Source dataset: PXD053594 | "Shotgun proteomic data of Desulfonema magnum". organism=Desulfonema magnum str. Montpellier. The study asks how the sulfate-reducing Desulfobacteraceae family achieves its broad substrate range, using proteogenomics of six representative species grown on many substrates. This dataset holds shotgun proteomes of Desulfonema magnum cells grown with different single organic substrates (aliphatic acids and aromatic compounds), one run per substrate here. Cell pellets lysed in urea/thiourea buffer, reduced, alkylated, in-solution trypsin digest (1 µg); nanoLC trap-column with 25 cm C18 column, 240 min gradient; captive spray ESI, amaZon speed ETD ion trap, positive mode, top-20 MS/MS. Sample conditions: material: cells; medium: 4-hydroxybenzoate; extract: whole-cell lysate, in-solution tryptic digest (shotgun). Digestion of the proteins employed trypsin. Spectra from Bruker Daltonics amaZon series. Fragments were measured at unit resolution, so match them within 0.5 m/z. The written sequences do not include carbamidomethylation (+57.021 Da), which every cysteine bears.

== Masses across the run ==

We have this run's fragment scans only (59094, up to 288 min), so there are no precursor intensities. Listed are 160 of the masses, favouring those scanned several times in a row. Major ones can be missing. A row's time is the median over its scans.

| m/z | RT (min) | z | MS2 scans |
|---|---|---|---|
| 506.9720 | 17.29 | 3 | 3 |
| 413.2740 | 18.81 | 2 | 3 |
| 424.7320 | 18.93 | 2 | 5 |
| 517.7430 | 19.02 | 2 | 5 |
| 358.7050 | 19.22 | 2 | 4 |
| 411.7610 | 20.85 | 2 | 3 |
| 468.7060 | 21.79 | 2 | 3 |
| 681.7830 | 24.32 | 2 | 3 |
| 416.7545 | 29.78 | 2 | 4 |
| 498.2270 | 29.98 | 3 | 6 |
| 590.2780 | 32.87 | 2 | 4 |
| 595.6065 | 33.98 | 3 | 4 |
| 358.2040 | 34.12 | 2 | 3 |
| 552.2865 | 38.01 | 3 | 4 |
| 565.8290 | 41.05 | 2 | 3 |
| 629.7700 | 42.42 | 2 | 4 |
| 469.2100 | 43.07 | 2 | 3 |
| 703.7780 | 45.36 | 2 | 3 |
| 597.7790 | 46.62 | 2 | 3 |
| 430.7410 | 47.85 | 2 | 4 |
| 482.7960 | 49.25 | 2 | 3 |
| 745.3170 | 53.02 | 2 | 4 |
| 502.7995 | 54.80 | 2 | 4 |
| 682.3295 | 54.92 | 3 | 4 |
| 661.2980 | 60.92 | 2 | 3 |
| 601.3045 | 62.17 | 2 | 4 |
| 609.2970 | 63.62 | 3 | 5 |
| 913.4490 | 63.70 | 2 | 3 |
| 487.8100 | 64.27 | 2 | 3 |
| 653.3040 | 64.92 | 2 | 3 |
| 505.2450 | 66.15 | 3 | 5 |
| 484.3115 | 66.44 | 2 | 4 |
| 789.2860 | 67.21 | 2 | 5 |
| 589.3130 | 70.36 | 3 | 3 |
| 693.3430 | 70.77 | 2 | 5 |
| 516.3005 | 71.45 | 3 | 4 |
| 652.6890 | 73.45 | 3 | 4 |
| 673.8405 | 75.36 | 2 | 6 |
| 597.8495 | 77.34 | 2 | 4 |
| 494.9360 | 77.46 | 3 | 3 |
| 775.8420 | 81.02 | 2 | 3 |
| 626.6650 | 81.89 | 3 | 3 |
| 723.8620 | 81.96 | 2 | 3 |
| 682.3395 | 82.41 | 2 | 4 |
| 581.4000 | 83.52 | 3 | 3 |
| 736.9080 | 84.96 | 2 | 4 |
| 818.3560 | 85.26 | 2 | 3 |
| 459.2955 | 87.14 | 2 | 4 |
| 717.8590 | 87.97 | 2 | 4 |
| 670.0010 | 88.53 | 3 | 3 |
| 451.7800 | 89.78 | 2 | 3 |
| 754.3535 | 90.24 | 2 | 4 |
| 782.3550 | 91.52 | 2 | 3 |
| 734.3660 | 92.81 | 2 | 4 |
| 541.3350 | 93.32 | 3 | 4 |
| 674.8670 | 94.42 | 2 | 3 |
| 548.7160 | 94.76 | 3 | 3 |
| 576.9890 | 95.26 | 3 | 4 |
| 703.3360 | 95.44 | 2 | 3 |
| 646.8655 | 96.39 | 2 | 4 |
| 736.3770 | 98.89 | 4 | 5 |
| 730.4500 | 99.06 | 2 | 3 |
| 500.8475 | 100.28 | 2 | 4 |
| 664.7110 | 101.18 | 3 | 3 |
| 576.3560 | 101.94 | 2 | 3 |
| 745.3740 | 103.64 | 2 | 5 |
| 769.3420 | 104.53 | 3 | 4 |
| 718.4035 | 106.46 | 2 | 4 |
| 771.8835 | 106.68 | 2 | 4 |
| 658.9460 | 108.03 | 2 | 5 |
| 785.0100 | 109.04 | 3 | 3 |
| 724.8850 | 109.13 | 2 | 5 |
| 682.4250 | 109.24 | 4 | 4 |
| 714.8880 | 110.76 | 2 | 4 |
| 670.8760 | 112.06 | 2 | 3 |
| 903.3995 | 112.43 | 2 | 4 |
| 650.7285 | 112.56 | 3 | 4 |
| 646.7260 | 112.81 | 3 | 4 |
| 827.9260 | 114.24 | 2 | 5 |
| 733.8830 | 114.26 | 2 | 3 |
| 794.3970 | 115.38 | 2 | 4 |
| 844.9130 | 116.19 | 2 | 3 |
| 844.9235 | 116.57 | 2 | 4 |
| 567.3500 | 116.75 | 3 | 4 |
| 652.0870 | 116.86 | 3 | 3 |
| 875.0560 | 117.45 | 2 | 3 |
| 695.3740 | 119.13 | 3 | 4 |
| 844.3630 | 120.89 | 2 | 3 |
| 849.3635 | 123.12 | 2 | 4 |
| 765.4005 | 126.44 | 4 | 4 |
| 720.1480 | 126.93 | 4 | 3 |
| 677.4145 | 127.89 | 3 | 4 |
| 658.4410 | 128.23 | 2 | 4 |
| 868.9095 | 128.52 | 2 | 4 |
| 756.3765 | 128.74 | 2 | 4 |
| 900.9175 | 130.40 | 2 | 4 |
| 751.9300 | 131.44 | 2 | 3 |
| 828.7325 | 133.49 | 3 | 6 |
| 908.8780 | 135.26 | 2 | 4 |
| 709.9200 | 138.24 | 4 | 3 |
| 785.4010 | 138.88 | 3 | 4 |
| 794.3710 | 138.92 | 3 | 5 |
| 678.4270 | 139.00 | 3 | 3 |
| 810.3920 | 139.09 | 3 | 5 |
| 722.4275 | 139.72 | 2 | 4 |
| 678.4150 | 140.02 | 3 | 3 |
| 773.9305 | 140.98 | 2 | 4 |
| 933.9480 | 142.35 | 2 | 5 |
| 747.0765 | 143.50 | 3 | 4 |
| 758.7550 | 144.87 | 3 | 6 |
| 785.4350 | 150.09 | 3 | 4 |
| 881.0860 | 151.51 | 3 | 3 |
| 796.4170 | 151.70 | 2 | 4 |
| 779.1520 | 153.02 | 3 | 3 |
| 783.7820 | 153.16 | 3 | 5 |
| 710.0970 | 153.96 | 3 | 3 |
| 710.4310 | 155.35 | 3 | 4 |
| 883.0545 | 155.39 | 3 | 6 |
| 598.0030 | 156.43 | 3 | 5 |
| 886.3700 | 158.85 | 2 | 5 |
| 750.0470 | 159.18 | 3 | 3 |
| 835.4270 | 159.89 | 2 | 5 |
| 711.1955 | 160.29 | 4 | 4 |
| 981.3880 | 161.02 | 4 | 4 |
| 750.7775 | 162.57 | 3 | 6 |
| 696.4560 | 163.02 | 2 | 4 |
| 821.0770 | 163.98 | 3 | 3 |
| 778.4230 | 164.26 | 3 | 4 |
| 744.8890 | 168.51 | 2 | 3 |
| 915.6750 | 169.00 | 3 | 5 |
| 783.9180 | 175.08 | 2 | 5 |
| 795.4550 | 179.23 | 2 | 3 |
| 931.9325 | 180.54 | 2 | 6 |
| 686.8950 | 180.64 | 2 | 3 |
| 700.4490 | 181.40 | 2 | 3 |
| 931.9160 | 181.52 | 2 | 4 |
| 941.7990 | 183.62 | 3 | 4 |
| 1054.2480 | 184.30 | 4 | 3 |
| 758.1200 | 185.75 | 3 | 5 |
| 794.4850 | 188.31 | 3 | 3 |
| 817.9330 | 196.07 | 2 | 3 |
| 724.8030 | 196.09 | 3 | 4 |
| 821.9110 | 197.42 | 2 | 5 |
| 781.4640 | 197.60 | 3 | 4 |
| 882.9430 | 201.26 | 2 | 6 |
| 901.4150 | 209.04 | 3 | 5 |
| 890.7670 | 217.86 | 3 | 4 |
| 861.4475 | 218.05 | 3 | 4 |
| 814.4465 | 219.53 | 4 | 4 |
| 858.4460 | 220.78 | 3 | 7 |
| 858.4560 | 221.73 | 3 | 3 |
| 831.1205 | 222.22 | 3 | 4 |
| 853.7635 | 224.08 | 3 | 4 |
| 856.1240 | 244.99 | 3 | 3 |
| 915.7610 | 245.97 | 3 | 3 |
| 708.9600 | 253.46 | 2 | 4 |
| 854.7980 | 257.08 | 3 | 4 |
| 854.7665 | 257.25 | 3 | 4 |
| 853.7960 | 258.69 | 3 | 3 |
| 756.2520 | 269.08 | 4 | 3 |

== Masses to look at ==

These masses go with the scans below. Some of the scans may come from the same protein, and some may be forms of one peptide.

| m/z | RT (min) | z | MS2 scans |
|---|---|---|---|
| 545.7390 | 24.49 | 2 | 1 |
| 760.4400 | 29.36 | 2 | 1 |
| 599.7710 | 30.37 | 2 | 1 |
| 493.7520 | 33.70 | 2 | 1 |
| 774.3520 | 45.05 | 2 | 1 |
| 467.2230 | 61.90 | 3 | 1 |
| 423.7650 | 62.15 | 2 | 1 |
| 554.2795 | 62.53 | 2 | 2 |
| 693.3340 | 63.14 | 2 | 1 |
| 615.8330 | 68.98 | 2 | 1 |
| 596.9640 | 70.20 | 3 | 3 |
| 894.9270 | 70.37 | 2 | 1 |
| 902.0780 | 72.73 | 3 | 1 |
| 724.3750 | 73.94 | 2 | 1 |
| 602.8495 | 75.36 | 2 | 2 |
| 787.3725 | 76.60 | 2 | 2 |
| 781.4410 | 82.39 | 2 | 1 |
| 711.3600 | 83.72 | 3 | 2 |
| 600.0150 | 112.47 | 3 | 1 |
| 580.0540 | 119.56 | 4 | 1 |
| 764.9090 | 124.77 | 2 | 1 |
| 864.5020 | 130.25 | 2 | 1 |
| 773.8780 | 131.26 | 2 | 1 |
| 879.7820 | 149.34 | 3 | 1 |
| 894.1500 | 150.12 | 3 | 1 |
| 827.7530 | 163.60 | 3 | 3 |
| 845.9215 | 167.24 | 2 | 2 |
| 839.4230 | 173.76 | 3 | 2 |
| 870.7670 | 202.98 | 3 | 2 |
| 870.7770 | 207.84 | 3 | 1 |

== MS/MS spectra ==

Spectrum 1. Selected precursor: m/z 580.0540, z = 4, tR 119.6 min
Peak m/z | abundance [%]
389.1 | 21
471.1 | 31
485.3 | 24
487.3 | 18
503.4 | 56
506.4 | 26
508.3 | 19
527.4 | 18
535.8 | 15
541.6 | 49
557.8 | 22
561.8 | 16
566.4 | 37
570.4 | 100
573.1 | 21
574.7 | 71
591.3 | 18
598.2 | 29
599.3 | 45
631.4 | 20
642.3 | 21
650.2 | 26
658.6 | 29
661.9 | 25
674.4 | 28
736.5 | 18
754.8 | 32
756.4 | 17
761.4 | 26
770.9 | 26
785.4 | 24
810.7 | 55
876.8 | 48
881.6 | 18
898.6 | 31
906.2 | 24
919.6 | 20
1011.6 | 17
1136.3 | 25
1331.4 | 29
Best candidate: KQLPVEDPYEDLIPPVIHSK - 90%
From: Quinone interacting membrane bound oxidoreductase, subunit B (qmoB, A0A975BTP3)
Marked peaks: 389.1 y7^2, 471.1 y12^3, 503.4 y13^3, 535.8 b9^2 or y14-H2O^3, 541.6 y14^3, 566.4 b5, 591.3 b10-H2O^2, 650.2 y17^3, 754.8 y13^2, 770.9 b13^2, 876.8 y15^2

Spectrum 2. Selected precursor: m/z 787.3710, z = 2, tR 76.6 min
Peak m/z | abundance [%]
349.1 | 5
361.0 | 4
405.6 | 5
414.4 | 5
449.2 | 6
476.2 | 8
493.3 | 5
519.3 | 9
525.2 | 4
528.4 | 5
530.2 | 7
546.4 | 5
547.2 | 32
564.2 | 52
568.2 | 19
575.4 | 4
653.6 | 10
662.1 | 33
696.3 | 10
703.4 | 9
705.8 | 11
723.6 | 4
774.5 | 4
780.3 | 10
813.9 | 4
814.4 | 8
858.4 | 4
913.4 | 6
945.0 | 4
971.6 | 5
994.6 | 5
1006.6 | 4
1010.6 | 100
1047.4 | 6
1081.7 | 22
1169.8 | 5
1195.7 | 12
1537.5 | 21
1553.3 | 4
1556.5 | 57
Best candidate: YSQNAPLTMYEEK - 99%
From: Fumarate hydratase class I (fumA, A0A975BU05)
Marked peaks: 476.2 b4-NH3, 493.3 b4, 546.4 b5-H2O, 547.2 b5-NH3, 564.2 b5, 568.2 y4, 653.6 y11-H2O^2, 662.1 y11^2, 705.8 y12^2, 774.5 b7, 858.4 b8-NH3, 913.4 y7, 1006.6 b9, 1010.6 y8, 1081.7 y9, 1169.8 b10, 1195.7 y10

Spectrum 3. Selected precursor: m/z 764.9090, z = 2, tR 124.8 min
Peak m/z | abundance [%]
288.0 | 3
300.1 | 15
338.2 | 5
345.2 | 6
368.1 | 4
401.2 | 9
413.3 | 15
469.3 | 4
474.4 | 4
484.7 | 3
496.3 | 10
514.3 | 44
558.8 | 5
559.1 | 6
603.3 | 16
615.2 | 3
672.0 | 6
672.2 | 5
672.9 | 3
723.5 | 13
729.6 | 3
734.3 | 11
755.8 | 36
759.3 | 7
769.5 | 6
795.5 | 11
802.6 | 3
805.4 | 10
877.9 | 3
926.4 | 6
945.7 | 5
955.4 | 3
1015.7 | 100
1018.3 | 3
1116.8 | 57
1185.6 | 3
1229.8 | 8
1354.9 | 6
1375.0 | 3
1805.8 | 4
Best candidate: GELITPIAMEEGLR - 99%
From: Elongation factor Tu (tuf, A0A975BGK9)
Marked peaks: 300.1 b3, 345.2 y3, 413.3 b4, 474.4 y4, 496.3 b5-H2O, 514.3 b5, 559.1 y10^2, 603.3 y5, 615.2 y11^2, 672.0 y12^2, 734.3 y6, 755.8 precursor-H2O^2, 795.5 b8, 805.4 y7, 926.4 b9, 1015.7 y9, 1116.8 y10, 1229.8 y11

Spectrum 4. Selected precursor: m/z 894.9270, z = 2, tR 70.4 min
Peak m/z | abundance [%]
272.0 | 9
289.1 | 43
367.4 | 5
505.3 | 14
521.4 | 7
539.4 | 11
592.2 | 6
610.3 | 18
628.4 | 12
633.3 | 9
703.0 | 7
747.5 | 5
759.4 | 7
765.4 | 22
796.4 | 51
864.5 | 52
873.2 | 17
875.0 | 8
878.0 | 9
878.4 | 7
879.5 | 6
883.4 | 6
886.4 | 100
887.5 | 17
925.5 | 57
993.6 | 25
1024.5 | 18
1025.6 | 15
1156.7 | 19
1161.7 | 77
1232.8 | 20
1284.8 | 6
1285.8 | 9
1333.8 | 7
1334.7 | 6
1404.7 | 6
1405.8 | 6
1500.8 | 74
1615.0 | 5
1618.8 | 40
Best candidate: GITIATAHVEYQTDNR - 99%
From: Elongation factor Tu (tuf, A0A975BGK9)
Marked peaks: 289.1 y2, 367.4 b4-H2O, 505.3 y4, 539.4 b6-H2O, 610.3 b7-H2O, 628.4 b7, 633.3 y5, 703.0 y12^2, 747.5 b8-H2O, 759.4 y13^2, 765.4 b8, 796.4 y6, 864.5 b9, 886.4 precursor-H2O^2, 925.5 y7, 993.6 b10, 1024.5 y8, 1156.7 b11, 1161.7 y9, 1232.8 y10, 1284.8 b12, 1333.8 y11, 1334.7 y11 M+1, 1404.7 y12, 1405.8 y12 M+1, 1500.8 b14, 1615.0 b15, 1618.8 y14

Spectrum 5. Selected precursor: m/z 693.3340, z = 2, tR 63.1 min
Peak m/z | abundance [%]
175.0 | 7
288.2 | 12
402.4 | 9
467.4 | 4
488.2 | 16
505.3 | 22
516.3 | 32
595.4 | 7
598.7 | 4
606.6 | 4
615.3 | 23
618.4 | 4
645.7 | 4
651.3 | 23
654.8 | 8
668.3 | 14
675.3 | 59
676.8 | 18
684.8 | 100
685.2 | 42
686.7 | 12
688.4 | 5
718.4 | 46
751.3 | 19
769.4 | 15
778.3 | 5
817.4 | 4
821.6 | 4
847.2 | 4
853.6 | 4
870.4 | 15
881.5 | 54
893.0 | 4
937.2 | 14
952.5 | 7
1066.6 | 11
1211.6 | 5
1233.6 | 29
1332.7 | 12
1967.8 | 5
Best candidate: GVYNAYTTNNLR - 99%
From: Fumarate hydratase class I (fumA, A0A975BU05)
Marked peaks: 175.0 y1, 288.2 y2, 402.4 y3, 488.2 b5-NH3, 505.3 b5, 516.3 y4, 615.3 y10^2, 651.3 b6-NH3, 668.3 b6, 684.8 precursor-H2O^2, 685.2 precursor-NH3^2, 718.4 y6, 751.3 b7-H2O, 769.4 b7, 870.4 b8, 881.5 y7, 952.5 y8, 1066.6 y9

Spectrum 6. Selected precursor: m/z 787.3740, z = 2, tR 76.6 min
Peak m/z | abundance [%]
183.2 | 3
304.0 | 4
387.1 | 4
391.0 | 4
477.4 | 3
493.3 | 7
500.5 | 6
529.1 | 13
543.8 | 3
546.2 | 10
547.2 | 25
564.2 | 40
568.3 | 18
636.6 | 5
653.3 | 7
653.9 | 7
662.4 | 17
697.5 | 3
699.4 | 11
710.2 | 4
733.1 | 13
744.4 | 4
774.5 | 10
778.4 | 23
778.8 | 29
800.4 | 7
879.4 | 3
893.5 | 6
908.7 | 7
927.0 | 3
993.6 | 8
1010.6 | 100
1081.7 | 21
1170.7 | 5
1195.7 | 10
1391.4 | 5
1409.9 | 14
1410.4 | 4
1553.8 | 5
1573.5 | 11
The same precursor as scan 2 and at about the same time. Recurring here: that scan's b4, b5, b7, y4, y8, y9, y10 and y11^2.
Best candidate: YSQNAPLTMYEEK - 99%
From: Fumarate hydratase class I (fumA, A0A975BU05)
Marked peaks: 387.1 y3-H2O, 493.3 b4, 546.2 b5-H2O, 547.2 b5-NH3, 564.2 b5, 568.3 y4, 662.4 y11^2, 699.4 y5, 774.5 b7, 778.4 precursor-H2O^2, 800.4 y6, 993.6 y8-NH3, 1010.6 y8, 1081.7 y9, 1195.7 y10

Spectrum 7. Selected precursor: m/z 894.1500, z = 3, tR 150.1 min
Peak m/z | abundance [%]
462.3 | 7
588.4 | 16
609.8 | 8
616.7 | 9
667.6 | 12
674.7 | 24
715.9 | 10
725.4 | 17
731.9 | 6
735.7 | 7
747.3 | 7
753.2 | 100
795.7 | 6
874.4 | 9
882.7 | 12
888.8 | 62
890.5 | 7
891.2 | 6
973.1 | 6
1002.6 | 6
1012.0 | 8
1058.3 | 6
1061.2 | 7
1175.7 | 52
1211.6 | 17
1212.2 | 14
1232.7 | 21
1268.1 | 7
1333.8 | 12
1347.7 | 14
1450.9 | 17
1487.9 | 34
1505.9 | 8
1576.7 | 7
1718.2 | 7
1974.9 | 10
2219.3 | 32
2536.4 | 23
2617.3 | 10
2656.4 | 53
Best candidate: AKHETPLLSQLETGPWPSFVSDIK - 90%
From: Sulfite reductase, dissimilatory-type, subunit alpha (dsrA, A0A975GRQ8)
Marked peaks: 462.3 y4, 588.4 y10^2, 609.8 b11^2, 616.7 y11^2, 667.6 y12^2, 674.7 b12^2, 715.9 b13-H2O^2, 731.9 y13^2, 753.2 b14^2, 795.7 y7, 874.4 y8-H2O, 890.5 b8, 1175.7 y10, 1211.6 b22^2, 1232.7 y11, 1268.1 b23^2, 1333.8 y12, 1347.7 b12, 1487.9 b14-H2O, 1505.9 b14, 2219.3 b20

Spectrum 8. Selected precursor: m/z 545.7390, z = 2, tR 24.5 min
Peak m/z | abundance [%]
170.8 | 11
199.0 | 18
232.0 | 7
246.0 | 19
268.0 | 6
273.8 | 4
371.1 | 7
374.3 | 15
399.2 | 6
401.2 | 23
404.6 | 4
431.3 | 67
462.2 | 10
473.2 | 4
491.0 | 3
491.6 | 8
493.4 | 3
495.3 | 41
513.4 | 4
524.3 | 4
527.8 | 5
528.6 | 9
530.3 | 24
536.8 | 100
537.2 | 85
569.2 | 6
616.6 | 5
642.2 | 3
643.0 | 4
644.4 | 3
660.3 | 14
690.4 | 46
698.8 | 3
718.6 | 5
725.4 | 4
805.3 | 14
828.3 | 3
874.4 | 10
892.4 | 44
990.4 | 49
Best candidate: TPSDCVGQAR - 99%
From: Sulfite reductase, dissimilatory-type, subunit alpha (dsrA, A0A975GRQ8)
Marked peaks: 199.0 b2, 246.0 y2, 374.3 y3, 401.2 b4, 431.3 y4, 495.3 y9^2, 513.4 y5-NH3, 530.3 y5, 536.8 precursor-H2O^2, 642.2 b6-H2O, 660.3 b6, 690.4 y6, 805.3 y7, 828.3 b8-NH3, 874.4 y8-H2O, 892.4 y8

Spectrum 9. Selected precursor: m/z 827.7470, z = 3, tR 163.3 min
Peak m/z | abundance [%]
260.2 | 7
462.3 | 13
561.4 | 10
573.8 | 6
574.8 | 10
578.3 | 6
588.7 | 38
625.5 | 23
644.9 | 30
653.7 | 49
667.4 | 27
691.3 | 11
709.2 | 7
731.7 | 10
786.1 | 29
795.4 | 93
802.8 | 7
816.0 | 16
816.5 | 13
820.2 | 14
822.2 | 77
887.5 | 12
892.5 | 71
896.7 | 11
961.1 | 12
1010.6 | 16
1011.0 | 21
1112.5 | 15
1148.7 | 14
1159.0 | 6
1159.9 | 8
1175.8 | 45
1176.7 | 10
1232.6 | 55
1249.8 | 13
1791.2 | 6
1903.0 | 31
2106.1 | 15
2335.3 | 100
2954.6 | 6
Compared with scan 7, the neutral mass is about 199.21 Da lighter. Recurring here: that scan's y4, y7, y10, y10^2, y11, y12^2 and y13^2. Shifted by that mass, divided by the ion's charge: scan 7's b8 to 691.3 (b6 here), b12 to 1148.7 (b10 here), b12^2 to 574.8 (b10^2 here), b14^2 to 653.7 (b12^2 here).
Best candidate: HETPLLSQLETGPWPSFVSDIK - 99%
From: Sulfite reductase, dissimilatory-type, subunit alpha (dsrA, A0A975GRQ8)
Marked peaks: 260.2 y2, 462.3 y4, 561.4 y5, 574.8 b10^2, 578.3 b5, 588.7 y10^2, 625.5 b11^2, 644.9 b12-H2O^2, 653.7 b12^2, 667.4 y12^2, 691.3 b6, 731.7 y13^2, 795.4 y7, 822.2 precursor-H2O^3, 892.5 y8, 961.1 b17^2, 1011.0 b18^2, 1148.7 b10, 1159.0 b21-H2O^2, 1175.8 y10, 1176.7 y10 M+1, 1232.6 y11, 1249.8 b11, 1791.2 y16, 1903.0 b17-H2O, 2335.3 b21

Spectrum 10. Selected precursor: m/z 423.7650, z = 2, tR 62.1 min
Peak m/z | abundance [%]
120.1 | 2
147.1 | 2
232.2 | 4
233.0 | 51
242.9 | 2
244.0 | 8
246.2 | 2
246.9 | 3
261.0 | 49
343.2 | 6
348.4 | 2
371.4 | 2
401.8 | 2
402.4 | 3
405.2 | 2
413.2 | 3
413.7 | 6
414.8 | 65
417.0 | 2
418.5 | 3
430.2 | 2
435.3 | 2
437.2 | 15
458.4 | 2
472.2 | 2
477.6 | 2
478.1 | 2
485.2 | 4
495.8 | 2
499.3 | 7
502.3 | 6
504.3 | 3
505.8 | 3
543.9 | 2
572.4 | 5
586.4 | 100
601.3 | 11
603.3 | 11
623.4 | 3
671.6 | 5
Best candidate: FISGVVPK - 85%
From: Cytidylate kinase-like family protein (dnm_095300, A0A975BYP2)
Marked peaks: 233.0 a2, 244.0 y2, 261.0 b2, 343.2 y3, 405.2 b4, 414.8 precursor-H2O^2, 499.3 y5, 504.3 b5, 586.4 y6, 603.3 b6

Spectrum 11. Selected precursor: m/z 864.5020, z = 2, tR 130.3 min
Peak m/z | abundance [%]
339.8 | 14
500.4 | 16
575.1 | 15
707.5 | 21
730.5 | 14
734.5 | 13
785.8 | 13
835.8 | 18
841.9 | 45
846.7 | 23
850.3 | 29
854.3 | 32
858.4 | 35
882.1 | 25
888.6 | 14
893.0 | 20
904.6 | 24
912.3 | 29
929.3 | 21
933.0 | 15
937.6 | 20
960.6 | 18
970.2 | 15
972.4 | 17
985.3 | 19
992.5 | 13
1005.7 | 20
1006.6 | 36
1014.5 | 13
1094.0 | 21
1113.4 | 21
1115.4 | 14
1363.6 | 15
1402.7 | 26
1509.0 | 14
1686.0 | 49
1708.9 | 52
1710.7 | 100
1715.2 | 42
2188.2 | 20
Best candidate: ILVIGGGITGISAATDAAK - 60%
From: Quinone interacting membrane bound oxidoreductase, subunit B (qmoB, A0A975BTP3), if the peptide is right
Marked peaks: 734.5 y8, 904.6 y10, 1005.7 y11, 1402.7 y16

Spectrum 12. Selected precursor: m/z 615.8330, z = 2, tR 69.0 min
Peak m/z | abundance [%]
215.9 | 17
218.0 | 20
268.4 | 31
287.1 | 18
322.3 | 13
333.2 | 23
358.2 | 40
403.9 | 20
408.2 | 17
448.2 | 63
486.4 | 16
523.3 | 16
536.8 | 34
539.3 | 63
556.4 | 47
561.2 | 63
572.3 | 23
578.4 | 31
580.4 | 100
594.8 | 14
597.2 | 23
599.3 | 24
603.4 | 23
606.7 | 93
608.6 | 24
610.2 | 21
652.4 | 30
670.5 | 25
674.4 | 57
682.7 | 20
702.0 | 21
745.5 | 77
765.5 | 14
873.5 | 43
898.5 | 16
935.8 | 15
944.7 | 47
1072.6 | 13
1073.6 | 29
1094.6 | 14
Best candidate: SAGAAQALIDDAK - 99%
From: 3-methyl-2-oxobutanoate hydroxymethyltransferase (panB, A0A975BMZ6)
Marked peaks: 218.0 y2, 287.1 b4, 333.2 y3, 358.2 b5, 448.2 y4, 536.8 y11^2, 539.3 b7-H2O, 561.2 y5, 572.3 y12^2, 606.7 precursor-H2O^2, 652.4 b8-H2O, 670.5 b8, 674.4 y6, 745.5 y7, 765.5 b9-H2O, 873.5 y8, 898.5 b10, 944.7 y9, 1072.6 y11

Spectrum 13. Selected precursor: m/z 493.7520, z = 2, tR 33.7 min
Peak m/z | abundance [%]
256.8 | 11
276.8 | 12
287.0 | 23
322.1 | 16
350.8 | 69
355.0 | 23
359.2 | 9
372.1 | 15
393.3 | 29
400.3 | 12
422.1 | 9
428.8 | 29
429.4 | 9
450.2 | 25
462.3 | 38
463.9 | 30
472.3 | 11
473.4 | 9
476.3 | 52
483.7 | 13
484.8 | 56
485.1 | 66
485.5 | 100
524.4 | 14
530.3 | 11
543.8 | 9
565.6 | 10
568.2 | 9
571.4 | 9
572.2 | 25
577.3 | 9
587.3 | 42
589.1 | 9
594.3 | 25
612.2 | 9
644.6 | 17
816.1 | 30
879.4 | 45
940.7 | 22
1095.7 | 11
Best candidate: GNDLGHAFR - 99%
From: Fumarate hydratase class I (fumA, A0A975BU05)
Marked peaks: 287.0 b3, 322.1 y2, 350.8 y6^2, 393.3 y3, 400.3 b4, 485.1 precursor-H2O^2, 530.3 y4, 577.3 b6-NH3, 587.3 y5, 594.3 b6

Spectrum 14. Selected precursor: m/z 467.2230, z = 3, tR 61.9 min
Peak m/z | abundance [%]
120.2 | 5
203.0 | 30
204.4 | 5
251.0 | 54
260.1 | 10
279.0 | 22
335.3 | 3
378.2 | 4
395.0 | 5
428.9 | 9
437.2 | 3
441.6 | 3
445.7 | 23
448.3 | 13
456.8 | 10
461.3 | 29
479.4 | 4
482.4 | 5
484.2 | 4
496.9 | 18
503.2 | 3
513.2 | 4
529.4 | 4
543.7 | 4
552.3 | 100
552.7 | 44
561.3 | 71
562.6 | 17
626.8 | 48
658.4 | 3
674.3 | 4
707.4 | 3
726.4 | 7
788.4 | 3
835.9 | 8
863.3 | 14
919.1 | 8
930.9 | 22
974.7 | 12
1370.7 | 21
Best candidate: FMEEHYDLTSK - 99%
From: Cytidylate kinase-like family protein (dnm_095300, A0A975BYP2)
Marked peaks: 251.0 a2, 279.0 b2, 335.3 y3, 448.3 y4, 461.3 precursor-H2O^3, 496.9 y8^2, 552.3 y9-H2O^2, 561.3 y9^2, 626.8 y10^2, 674.3 b5, 726.4 y6, 863.3 y7

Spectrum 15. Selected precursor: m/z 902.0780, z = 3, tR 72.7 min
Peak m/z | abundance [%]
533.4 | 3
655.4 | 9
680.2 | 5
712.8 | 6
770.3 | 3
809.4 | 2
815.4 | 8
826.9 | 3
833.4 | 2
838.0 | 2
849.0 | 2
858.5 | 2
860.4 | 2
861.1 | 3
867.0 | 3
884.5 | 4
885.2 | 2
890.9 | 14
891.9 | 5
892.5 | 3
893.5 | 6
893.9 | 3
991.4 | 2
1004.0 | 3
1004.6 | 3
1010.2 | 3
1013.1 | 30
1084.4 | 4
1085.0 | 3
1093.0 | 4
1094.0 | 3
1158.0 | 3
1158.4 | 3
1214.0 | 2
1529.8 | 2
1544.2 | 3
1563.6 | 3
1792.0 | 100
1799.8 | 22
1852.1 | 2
Best candidate: CTEECPFGALDDDEKGTPKPNPAR - 90%
From: Quinone interacting membrane bound oxidoreductase, subunit B (qmoB, A0A975BTP3)
Marked peaks: 533.4 y10^2, 655.4 y12^2, 680.2 b5, 712.8 y13^2, 770.3 y14^2, 815.4 y22^3, 826.9 y15^2, 849.0 y23^3, 884.5 b15^2, 890.9 y17^2, 1013.1 y19^2, 1093.0 y20^2

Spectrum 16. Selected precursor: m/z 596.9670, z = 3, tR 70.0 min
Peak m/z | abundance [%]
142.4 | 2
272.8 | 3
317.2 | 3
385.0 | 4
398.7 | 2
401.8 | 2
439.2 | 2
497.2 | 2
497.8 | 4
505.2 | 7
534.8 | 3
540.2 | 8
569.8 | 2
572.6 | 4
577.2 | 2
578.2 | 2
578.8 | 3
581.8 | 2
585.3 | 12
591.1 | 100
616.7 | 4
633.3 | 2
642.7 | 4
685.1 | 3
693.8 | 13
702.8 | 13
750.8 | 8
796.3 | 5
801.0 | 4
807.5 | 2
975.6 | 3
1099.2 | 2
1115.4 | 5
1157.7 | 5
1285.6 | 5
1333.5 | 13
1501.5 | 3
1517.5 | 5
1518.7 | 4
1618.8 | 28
Same neutral mass as scan 4, in a different charge state and at about the same time. Shared peaks include that scan's y4, y5, y6, y11, y12^2 and y14.
Best candidate: GITIATAHVEYQTDNR - 99%
From: Elongation factor Tu (tuf, A0A975BGK9)
Marked peaks: 317.2 y5^2, 385.0 b4, 398.7 y6^2, 505.2 y4, 540.2 y14^3 or b6-NH3, 569.8 b11-H2O^2, 578.8 b11^2, 591.1 precursor-H2O^3, 616.7 y10^2, 633.3 y5, 642.7 b12^2, 693.8 b13^2 or y12-H2O^2, 702.8 y12^2, 796.3 y6, 801.0 y14-H2O^2, 1333.5 y11, 1517.5 y13, 1618.8 y14

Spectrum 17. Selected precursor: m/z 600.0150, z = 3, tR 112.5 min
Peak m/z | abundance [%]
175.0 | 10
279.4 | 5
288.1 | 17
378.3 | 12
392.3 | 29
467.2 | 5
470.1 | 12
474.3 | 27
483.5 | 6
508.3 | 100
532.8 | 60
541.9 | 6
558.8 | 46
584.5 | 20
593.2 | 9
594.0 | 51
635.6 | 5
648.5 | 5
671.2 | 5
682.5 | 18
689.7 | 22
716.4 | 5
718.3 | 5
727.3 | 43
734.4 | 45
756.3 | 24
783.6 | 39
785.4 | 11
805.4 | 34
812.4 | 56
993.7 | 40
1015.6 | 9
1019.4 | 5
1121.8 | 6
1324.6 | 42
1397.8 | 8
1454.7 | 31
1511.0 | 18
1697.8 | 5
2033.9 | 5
Compared with scan 3, the neutral mass is about 269.22 Da heavier. Shared peaks include scan 3's y4, y6, y7, y9 and y10^2. Moved by the same mass: scan 3's b4 to 682.5 (b6 here), b5 to 783.6 (b7 here).
Best candidate: IRGELITPIAMEEGLR - 99%
From: Elongation factor Tu (tuf, A0A975BGK9)
Marked peaks: 175.0 y1, 288.1 y2, 392.3 b7^2, 474.3 y4, 508.3 y9^2, 532.8 b10^2, 558.8 y10^2, 594.0 precursor-H2O^3, 682.5 b6, 716.4 y6-H2O, 718.3 b13-H2O^2, 727.3 b13^2, 734.4 y6, 756.3 b14^2 or y14-H2O^2, 783.6 b7, 805.4 y7, 812.4 b15^2, 993.7 b9, 1015.6 y9, 1324.6 b12, 1454.7 y13-NH3, 1511.0 b14

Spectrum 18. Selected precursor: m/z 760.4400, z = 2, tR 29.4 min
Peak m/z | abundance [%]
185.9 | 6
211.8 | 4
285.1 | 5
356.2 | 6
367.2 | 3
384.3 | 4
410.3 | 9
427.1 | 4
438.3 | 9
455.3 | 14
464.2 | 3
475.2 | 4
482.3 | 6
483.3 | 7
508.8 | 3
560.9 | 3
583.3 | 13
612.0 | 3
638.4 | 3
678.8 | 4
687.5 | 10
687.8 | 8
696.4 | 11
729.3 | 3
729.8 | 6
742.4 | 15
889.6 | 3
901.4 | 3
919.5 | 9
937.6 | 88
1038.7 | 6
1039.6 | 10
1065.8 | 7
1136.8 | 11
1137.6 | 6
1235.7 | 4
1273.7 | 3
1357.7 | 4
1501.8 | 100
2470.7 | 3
Best candidate: GQVVAKPGSITPHTK - 99%
From: Elongation factor Tu (tuf, A0A975BGK9)
Marked peaks: 285.1 b3, 356.2 a4, 384.3 b4, 438.3 b5-NH3, 455.3 b5, 464.2 y4-H2O, 482.3 y4, 583.3 y5 or b6, 687.5 b14^2, 696.4 y6, 919.5 b10-H2O or y9-H2O, 937.6 y9, 1038.7 b11, 1065.8 y10, 1136.8 y11, 1137.6 y11 M+1, 1235.7 y12

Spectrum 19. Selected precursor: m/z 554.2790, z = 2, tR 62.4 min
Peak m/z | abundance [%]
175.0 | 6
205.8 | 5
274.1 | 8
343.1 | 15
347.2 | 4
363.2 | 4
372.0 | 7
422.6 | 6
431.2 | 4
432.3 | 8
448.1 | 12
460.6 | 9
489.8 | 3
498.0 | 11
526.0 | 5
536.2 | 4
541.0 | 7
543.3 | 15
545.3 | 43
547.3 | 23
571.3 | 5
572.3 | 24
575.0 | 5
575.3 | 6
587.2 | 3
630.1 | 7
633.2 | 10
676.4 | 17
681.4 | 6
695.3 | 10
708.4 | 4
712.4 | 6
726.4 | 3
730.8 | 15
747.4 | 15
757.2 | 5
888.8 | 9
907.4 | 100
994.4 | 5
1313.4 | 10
Best candidate: LSCAESWVR - 99%
From: Nitrite/sulfite reductase (dnm_009930, A0A975GKT0)
Marked peaks: 175.0 y1, 343.1 b3-H2O, 432.3 b4, 498.0 y8^2, 543.3 b5-H2O, 545.3 precursor-H2O^2, 547.3 y4, 676.4 y5, 747.4 y6, 907.4 y7, 994.4 y8

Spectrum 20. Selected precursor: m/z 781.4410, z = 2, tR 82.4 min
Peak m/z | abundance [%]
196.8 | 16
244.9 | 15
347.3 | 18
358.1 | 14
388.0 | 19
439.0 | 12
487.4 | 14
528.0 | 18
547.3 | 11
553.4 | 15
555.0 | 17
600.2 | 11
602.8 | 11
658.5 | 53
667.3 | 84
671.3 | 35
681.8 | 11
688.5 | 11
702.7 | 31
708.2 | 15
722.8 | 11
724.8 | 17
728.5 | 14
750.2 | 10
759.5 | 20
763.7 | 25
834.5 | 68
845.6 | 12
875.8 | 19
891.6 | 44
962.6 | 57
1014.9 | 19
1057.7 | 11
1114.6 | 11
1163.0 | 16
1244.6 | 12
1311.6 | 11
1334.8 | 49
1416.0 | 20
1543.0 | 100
Best candidate: IDELEKYPNITVK - 98%
From: Quinone interacting membrane bound oxidoreductase, subunit B (qmoB, A0A975BTP3)
Marked peaks: 347.3 y3, 358.1 b3, 600.2 b5, 602.8 y10^2, 667.3 y11^2, 671.3 y6, 724.8 y12^2, 728.5 b6, 834.5 y7, 891.6 b7, 962.6 y8, 1416.0 b12

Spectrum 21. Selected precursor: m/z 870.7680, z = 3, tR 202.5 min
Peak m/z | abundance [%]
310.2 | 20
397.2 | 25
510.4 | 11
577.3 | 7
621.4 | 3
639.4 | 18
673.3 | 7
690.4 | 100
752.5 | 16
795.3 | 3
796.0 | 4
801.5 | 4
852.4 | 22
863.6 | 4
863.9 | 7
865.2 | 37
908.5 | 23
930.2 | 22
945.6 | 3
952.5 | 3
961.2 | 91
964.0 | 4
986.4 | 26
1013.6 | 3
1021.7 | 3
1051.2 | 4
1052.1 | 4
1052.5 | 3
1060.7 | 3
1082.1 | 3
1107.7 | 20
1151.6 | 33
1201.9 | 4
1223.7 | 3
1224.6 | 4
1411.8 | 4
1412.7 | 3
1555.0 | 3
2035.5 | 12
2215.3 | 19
Best candidate: GIDYQIPVDACEDLLGVLELSYK - 90%
From: Sulfite reductase, dissimilatory-type, subunit alpha (dsrA, A0A975GRQ8)
Marked peaks: 310.2 y2, 397.2 y3, 510.4 y4, 577.3 b5, 621.4 y5-H2O, 639.4 y5, 673.3 b6-NH3, 690.4 b6, 752.5 y6, 795.3 b14^2, 865.2 precursor-H2O^3, 908.5 y8, 930.2 b17^2, 961.2 y17^2, 986.4 b18^2, 1021.7 y9, 1051.2 b19^2, 1107.7 b20^2, 1223.7 b22-H2O^2

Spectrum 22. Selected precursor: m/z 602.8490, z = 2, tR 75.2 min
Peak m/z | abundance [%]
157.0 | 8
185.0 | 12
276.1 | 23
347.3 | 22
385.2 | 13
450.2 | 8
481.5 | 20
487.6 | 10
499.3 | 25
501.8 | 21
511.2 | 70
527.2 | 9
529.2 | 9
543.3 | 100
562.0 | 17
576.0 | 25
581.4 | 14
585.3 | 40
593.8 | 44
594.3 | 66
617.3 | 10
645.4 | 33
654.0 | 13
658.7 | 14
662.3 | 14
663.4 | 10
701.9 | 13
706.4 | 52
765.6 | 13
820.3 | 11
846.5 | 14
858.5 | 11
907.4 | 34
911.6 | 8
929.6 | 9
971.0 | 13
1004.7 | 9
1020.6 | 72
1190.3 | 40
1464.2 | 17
Best candidate: AILSNYPVATR - 99%
From: Fumarate hydratase class I (fumA, A0A975BU05)
Marked peaks: 157.0 y1-H2O or a2, 185.0 b2, 276.1 y2, 347.3 y3, 385.2 b4, 499.3 b5, 501.8 y9-H2O^2, 511.2 y9^2, 543.3 y5, 594.3 precursor-H2O^2, 645.4 b6-NH3, 662.3 b6, 706.4 y6, 820.3 y7, 858.5 b8, 907.4 y8, 929.6 b9, 1020.6 y9

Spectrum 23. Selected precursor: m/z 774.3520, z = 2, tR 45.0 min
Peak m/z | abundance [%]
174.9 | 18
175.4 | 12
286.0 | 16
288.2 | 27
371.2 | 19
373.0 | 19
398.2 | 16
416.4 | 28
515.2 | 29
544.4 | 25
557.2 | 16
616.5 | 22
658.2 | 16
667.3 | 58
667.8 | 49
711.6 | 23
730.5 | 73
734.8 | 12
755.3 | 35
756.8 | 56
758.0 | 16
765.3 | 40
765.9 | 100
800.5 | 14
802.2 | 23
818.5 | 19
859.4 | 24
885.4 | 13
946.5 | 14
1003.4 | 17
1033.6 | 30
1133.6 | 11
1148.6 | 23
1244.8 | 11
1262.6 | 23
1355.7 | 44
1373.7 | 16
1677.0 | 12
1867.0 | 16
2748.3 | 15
Best candidate: TLANDSSENAEQIR - 99%
From: Methyl-accepting chemotaxis protein signailing-domain containing protein (dnm_040700, A0A975BN90)
Marked peaks: 175.4 y1, 286.0 b3, 288.2 y2, 398.2 y3-H2O, 416.4 y3, 515.2 b5, 616.5 y5, 667.3 y12^2, 730.5 y6, 765.3 precursor-H2O^2, 800.5 b8-H2O, 818.5 b8, 859.4 y7, 946.5 y8, 1003.4 b10, 1033.6 y9, 1148.6 y10, 1262.6 y11, 1355.7 b13-H2O, 1373.7 b13

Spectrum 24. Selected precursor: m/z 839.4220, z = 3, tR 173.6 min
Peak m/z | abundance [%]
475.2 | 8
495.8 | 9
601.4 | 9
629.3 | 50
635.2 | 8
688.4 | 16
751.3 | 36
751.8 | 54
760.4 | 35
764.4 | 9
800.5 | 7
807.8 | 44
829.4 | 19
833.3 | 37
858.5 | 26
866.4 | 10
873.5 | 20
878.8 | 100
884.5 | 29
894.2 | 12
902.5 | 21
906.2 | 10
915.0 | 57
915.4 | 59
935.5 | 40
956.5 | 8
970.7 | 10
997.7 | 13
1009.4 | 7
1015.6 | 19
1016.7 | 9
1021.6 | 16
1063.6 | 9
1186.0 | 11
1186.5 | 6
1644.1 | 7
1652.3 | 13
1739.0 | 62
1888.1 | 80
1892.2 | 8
Best candidate: TTDVTGILTLPEGVEMVMPGDNVK - 90%
From: Elongation factor Tu (tuf, A0A975BGK9)
Marked peaks: 475.2 y4, 495.8 y9^2, 629.3 y6, 688.4 b7, 751.8 y14^2, 760.4 y7, 764.4 b15^2, 807.8 y15^2, 829.4 b16^2, 858.5 y16^2, 878.8 b17^2, 884.5 b9-H2O, 902.5 b9, 906.2 y17-H2O^2, 915.4 y17^2, 935.5 b18-H2O^2, 997.7 b10-H2O, 1015.6 b10, 1016.7 b10 M+1, 1021.6 b20^2, 1186.0 b23^2, 1888.1 b18

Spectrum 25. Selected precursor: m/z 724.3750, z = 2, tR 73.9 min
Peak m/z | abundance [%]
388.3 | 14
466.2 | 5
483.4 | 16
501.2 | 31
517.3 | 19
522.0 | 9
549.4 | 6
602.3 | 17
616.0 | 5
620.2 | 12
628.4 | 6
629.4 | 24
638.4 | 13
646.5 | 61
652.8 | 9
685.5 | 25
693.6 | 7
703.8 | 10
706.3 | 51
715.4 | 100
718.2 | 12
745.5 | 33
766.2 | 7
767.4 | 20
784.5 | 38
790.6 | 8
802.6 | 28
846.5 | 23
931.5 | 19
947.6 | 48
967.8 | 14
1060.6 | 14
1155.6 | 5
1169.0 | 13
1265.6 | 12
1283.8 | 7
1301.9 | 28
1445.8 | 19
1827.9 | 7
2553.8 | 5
Best candidate: ATTNLTTVEELQK - 99%
From: Thioredoxin family protein (dnm_065550, A0A975GR18)
Marked peaks: 388.3 y3 or b4, 483.4 b5-H2O, 501.2 b5, 517.3 y4, 522.0 y9-H2O^2, 602.3 b6, 628.4 y5-H2O, 629.4 y5-NH3 or y11-H2O^2, 638.4 y11^2, 646.5 y5, 685.5 b7-H2O, 715.4 precursor-H2O^2, 745.5 y6, 784.5 b8-H2O, 802.6 b8, 846.5 y7, 931.5 b9, 947.6 y8, 1060.6 y9 or b10, 1155.6 b11-H2O, 1283.8 b12-H2O, 1301.9 b12

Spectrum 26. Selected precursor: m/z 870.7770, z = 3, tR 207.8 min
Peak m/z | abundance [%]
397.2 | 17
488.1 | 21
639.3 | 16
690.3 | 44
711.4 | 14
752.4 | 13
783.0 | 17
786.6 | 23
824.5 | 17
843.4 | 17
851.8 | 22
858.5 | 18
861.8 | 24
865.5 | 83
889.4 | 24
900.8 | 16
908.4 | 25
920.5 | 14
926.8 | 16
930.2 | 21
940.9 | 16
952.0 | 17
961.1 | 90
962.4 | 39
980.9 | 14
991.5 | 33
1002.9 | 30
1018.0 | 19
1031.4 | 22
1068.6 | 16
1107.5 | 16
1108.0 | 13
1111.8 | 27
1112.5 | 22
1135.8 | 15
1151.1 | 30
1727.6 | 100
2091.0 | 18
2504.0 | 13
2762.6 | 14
Same precursor as scan 21, but 5 min later. Shared peaks include scan 21's b17^2, b20^2, y3, y5, y6, y8 and y17^2.
Best candidate: GIDYQIPVDACEDLLGVLELSYK - 90%
From: Sulfite reductase, dissimilatory-type, subunit alpha (dsrA, A0A975GRQ8)
Marked peaks: 397.2 y3, 639.3 y5, 690.3 b6 or y12^2, 752.4 y6, 786.6 b14-H2O^2, 851.8 b15^2 or y7, 858.5 a8, 908.4 y8, 930.2 b17^2, 952.0 y17-H2O^2, 961.1 y17^2, 1018.0 y18^2, 1107.5 b20^2, 1151.1 b21^2

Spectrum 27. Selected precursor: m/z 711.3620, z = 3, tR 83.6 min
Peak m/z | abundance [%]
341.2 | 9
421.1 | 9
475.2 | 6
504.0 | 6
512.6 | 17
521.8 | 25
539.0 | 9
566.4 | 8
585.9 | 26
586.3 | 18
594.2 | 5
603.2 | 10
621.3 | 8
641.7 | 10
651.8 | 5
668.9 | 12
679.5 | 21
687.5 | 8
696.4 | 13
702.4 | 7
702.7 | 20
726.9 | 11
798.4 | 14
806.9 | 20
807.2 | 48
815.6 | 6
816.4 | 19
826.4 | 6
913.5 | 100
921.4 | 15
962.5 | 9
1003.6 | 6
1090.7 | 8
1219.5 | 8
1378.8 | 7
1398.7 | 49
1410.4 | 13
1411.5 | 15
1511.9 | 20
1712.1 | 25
Best candidate: AGYEVTIVEKEPHIGGYAAK - 99%
From: Quinone interacting membrane bound oxidoreductase, subunit B (qmoB, A0A975BTP3)
Marked peaks: 421.1 b4, 521.8 y10^2, 566.4 y6, 585.9 y11^2, 603.2 b6-H2O, 621.3 b6, 641.7 y12-H2O^2 or y12-NH3^2, 668.9 y18^3, 679.5 y7, 807.2 y15^2, 815.6 b8-H2O, 816.4 y8, 913.5 y9, 921.4 y17^2, 962.5 b9, 1090.7 b10, 1219.5 b11, 1398.7 y13, 1511.9 y14, 1712.1 y16

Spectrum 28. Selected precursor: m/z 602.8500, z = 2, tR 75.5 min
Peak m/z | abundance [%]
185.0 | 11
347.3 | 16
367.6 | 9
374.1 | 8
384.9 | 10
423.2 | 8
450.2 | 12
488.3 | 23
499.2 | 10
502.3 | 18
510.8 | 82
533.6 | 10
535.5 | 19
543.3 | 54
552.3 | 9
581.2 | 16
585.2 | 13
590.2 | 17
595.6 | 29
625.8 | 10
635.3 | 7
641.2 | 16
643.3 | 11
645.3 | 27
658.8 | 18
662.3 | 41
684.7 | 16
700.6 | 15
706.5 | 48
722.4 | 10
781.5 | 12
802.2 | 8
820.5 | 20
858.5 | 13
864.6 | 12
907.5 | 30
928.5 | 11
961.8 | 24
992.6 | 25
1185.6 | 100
The same precursor as scan 22 and at about the same time. The peaks in common include that scan's b6, b8, y3, y5, y6, y7, y8 and y9^2.
Best candidate: AILSNYPVATR - 99%
From: Fumarate hydratase class I (fumA, A0A975BU05)
Marked peaks: 347.3 y3, 510.8 y9^2, 543.3 y5, 645.3 b6-NH3, 662.3 b6, 706.5 y6, 820.5 y7, 858.5 b8, 907.5 y8

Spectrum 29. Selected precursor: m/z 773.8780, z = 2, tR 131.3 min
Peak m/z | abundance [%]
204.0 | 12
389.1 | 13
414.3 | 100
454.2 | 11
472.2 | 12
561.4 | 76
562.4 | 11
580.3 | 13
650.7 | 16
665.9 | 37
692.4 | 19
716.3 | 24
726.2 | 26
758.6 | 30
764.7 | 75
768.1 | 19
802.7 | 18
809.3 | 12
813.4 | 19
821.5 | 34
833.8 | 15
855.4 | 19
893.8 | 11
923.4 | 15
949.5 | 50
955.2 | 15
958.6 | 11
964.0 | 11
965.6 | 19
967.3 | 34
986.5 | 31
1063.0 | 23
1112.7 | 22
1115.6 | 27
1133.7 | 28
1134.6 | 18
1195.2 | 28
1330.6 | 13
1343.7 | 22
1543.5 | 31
Best candidate: SEFAYQEMFPLGK - 99%
From: Fumarate hydratase class I (fumA, A0A975BU05)
Marked peaks: 414.3 y4, 561.4 y5, 562.4 y5 M+1, 580.3 b5-H2O, 665.9 y11^2, 692.4 y6, 726.2 b6, 764.7 precursor-H2O^2, 821.5 y7, 855.4 b7, 949.5 y8, 986.5 b8, 1112.7 y9, 1115.6 b9-H2O, 1330.6 y11, 1343.7 b11

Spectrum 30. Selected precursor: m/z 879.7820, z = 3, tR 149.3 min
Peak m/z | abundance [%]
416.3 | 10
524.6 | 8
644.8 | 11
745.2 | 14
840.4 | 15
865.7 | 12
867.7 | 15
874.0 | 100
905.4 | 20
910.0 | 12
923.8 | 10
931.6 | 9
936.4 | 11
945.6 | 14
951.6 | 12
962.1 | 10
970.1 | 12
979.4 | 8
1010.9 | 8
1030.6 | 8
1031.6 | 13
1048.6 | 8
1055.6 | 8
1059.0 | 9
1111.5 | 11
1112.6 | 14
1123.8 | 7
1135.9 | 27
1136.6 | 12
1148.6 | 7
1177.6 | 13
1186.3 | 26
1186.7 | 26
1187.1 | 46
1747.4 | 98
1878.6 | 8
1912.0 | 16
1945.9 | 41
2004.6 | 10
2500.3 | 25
Compared with scan 9, this peptide measures about 156.11 Da heavier. Recurring here: that scan's b10 and b18^2. Moved by the same mass, divided by the ion's charge: that scan's y2 to 416.3 (y3 here), y7 to 951.6 (y8 here), y8 to 1048.6 (y9 here), y12^2 to 745.2 (y13^2 here).
Best candidate: HETPLLSQLETGPWPSFVSDIKR - 90%
From: Sulfite reductase, dissimilatory-type, subunit alpha (dsrA, A0A975GRQ8)
Marked peaks: 416.3 y3, 644.8 b12-H2O^2, 745.2 y13^2, 874.0 precursor-H2O^3, 951.6 y8, 1010.9 b18^2, 1030.6 y18^2 or y9-H2O, 1031.6 y9-NH3, 1048.6 y9, 1111.5 b20^2, 1135.9 y20^2, 1148.6 b10, 1186.3 y21^2, 2500.3 y22

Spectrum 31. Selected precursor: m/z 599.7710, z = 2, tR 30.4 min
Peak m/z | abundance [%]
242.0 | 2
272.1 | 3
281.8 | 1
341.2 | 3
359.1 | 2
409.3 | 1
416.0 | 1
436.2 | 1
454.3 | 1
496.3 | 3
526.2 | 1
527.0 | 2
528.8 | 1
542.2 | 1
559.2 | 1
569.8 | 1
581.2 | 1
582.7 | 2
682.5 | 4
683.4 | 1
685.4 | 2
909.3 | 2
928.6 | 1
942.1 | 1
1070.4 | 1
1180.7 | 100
Best candidate: EQCVWSHPR - 90%
From: Quinone interacting membrane bound oxidoreductase, subunit B (qmoB, A0A975BTP3)
Marked peaks: 272.1 y2, 409.3 y3, 496.3 y4, 682.5 y5, 683.4 y5 M+1, 685.4 b5-H2O

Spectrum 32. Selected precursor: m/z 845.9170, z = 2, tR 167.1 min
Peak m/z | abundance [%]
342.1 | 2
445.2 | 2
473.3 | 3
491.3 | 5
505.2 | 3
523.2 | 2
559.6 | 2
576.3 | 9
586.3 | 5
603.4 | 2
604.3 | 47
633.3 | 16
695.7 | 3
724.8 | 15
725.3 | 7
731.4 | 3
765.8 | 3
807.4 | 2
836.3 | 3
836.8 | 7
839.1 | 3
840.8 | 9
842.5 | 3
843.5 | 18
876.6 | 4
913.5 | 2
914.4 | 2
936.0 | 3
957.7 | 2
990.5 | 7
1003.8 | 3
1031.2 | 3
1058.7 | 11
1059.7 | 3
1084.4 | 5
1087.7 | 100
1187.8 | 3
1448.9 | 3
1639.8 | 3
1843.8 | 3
Best candidate: IEFDVPFPLPEEMK - 90%
From: Quinone interacting membrane bound oxidoreductase, subunit B (qmoB, A0A975BTP3)
Marked peaks: 505.2 b4, 576.3 a5, 586.3 b5-H2O, 604.3 b5, 633.3 y5, 724.8 y12^2, 843.5 y7, 990.5 y8, 1058.7 b9, 1059.7 b9 M+1, 1087.7 y9, 1448.9 y12

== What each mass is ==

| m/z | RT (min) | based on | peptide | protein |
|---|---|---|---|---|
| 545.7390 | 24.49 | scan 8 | TPSDCVGQAR | dsrA |
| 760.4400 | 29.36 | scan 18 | GQVVAKPGSITPHTK | tuf |
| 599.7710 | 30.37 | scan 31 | EQCVWSHPR | qmoB |
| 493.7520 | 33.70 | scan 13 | GNDLGHAFR | fumA |
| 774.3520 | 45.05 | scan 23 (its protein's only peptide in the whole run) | TLANDSSENAEQIR | Methyl-accepting chemotaxis protein signailing-domain containing protein (A0A975BN90) (rests on one peptide) |
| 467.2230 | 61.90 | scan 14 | FMEEHYDLTSK | Cytidylate kinase-like family protein (A0A975BYP2) |
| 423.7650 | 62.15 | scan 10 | FISGVVPK | Cytidylate kinase-like family protein (A0A975BYP2) |
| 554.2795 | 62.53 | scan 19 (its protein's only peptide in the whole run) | LSCAESWVR | Nitrite/sulfite reductase (A0A975GKT0) (rests on one peptide) |
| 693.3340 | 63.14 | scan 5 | GVYNAYTTNNLR | fumA |
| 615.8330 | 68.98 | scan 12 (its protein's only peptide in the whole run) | SAGAAQALIDDAK | panB (rests on one peptide) |
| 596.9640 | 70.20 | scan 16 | GITIATAHVEYQTDNR | tuf |
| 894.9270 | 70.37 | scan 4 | GITIATAHVEYQTDNR | tuf |
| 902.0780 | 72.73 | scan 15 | CTEECPFGALDDDEKGTPKPNPAR | qmoB |
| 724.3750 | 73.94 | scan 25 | ATTNLTTVEELQK | Thioredoxin family protein (A0A975GR18) |
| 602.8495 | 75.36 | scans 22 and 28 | AILSNYPVATR | fumA |
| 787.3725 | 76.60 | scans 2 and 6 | YSQNAPLTMYEEK | fumA |
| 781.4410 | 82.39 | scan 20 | IDELEKYPNITVK | qmoB |
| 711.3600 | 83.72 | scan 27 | AGYEVTIVEKEPHIGGYAAK | qmoB |
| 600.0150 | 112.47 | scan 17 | IRGELITPIAMEEGLR | tuf |
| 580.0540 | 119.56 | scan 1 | KQLPVEDPYEDLIPPVIHSK | qmoB |
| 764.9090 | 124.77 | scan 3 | GELITPIAMEEGLR | tuf |
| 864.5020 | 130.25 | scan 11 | ILVIGGGITGISAATDAAK (uncertain) | qmoB, if the peptide is right |
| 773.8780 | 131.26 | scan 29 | SEFAYQEMFPLGK | fumA |
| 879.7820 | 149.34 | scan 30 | HETPLLSQLETGPWPSFVSDIKR | dsrA |
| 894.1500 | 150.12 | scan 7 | AKHETPLLSQLETGPWPSFVSDIK | dsrA |
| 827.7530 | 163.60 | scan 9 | HETPLLSQLETGPWPSFVSDIK | dsrA |
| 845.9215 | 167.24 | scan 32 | IEFDVPFPLPEEMK | qmoB |
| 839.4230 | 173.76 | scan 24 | TTDVTGILTLPEGVEMVMPGDNVK | tuf |
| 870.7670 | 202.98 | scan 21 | GIDYQIPVDACEDLLGVLELSYK | dsrA |
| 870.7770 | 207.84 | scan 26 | GIDYQIPVDACEDLLGVLELSYK | dsrA |

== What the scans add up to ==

- Scans 1, 15, 20, 27, 31 and 32: 6 peptides of Quinone interacting membrane bound oxidoreductase, subunit B (qmoB, A0A975BTP3). These scans cover residues 89-97, 169-188, 191-223, 249-262 and 575-598 of its 778 residues. Scan 11 may belong here too.
- Scans 2, 5, 6, 13, 22, 28 and 29: 5 peptides of Fumarate hydratase class I (fumA, A0A975BU05). These scans cover residues 2-14, 132-156, 258-266 and 368-378 of its 535 residues.
- Scans 3, 4, 16, 17, 18 and 24: 5 peptides of Elongation factor Tu (tuf, A0A975BGK9). These scans cover residues 69-84, 302-316 and 347-386 of its 406 residues.
- Scans 7, 8, 9, 21, 26 and 30: 5 peptides of Sulfite reductase, dissimilatory-type, subunit alpha (dsrA, A0A975GRQ8). These scans cover residues 2-26, 37-59 and 173-182 of its 438 residues.
- Scans 10 and 14: 2 peptides of Cytidylate kinase-like family protein (dnm_095300, A0A975BYP2). These scans cover residues 63-70 and 138-148 of its 203 residues.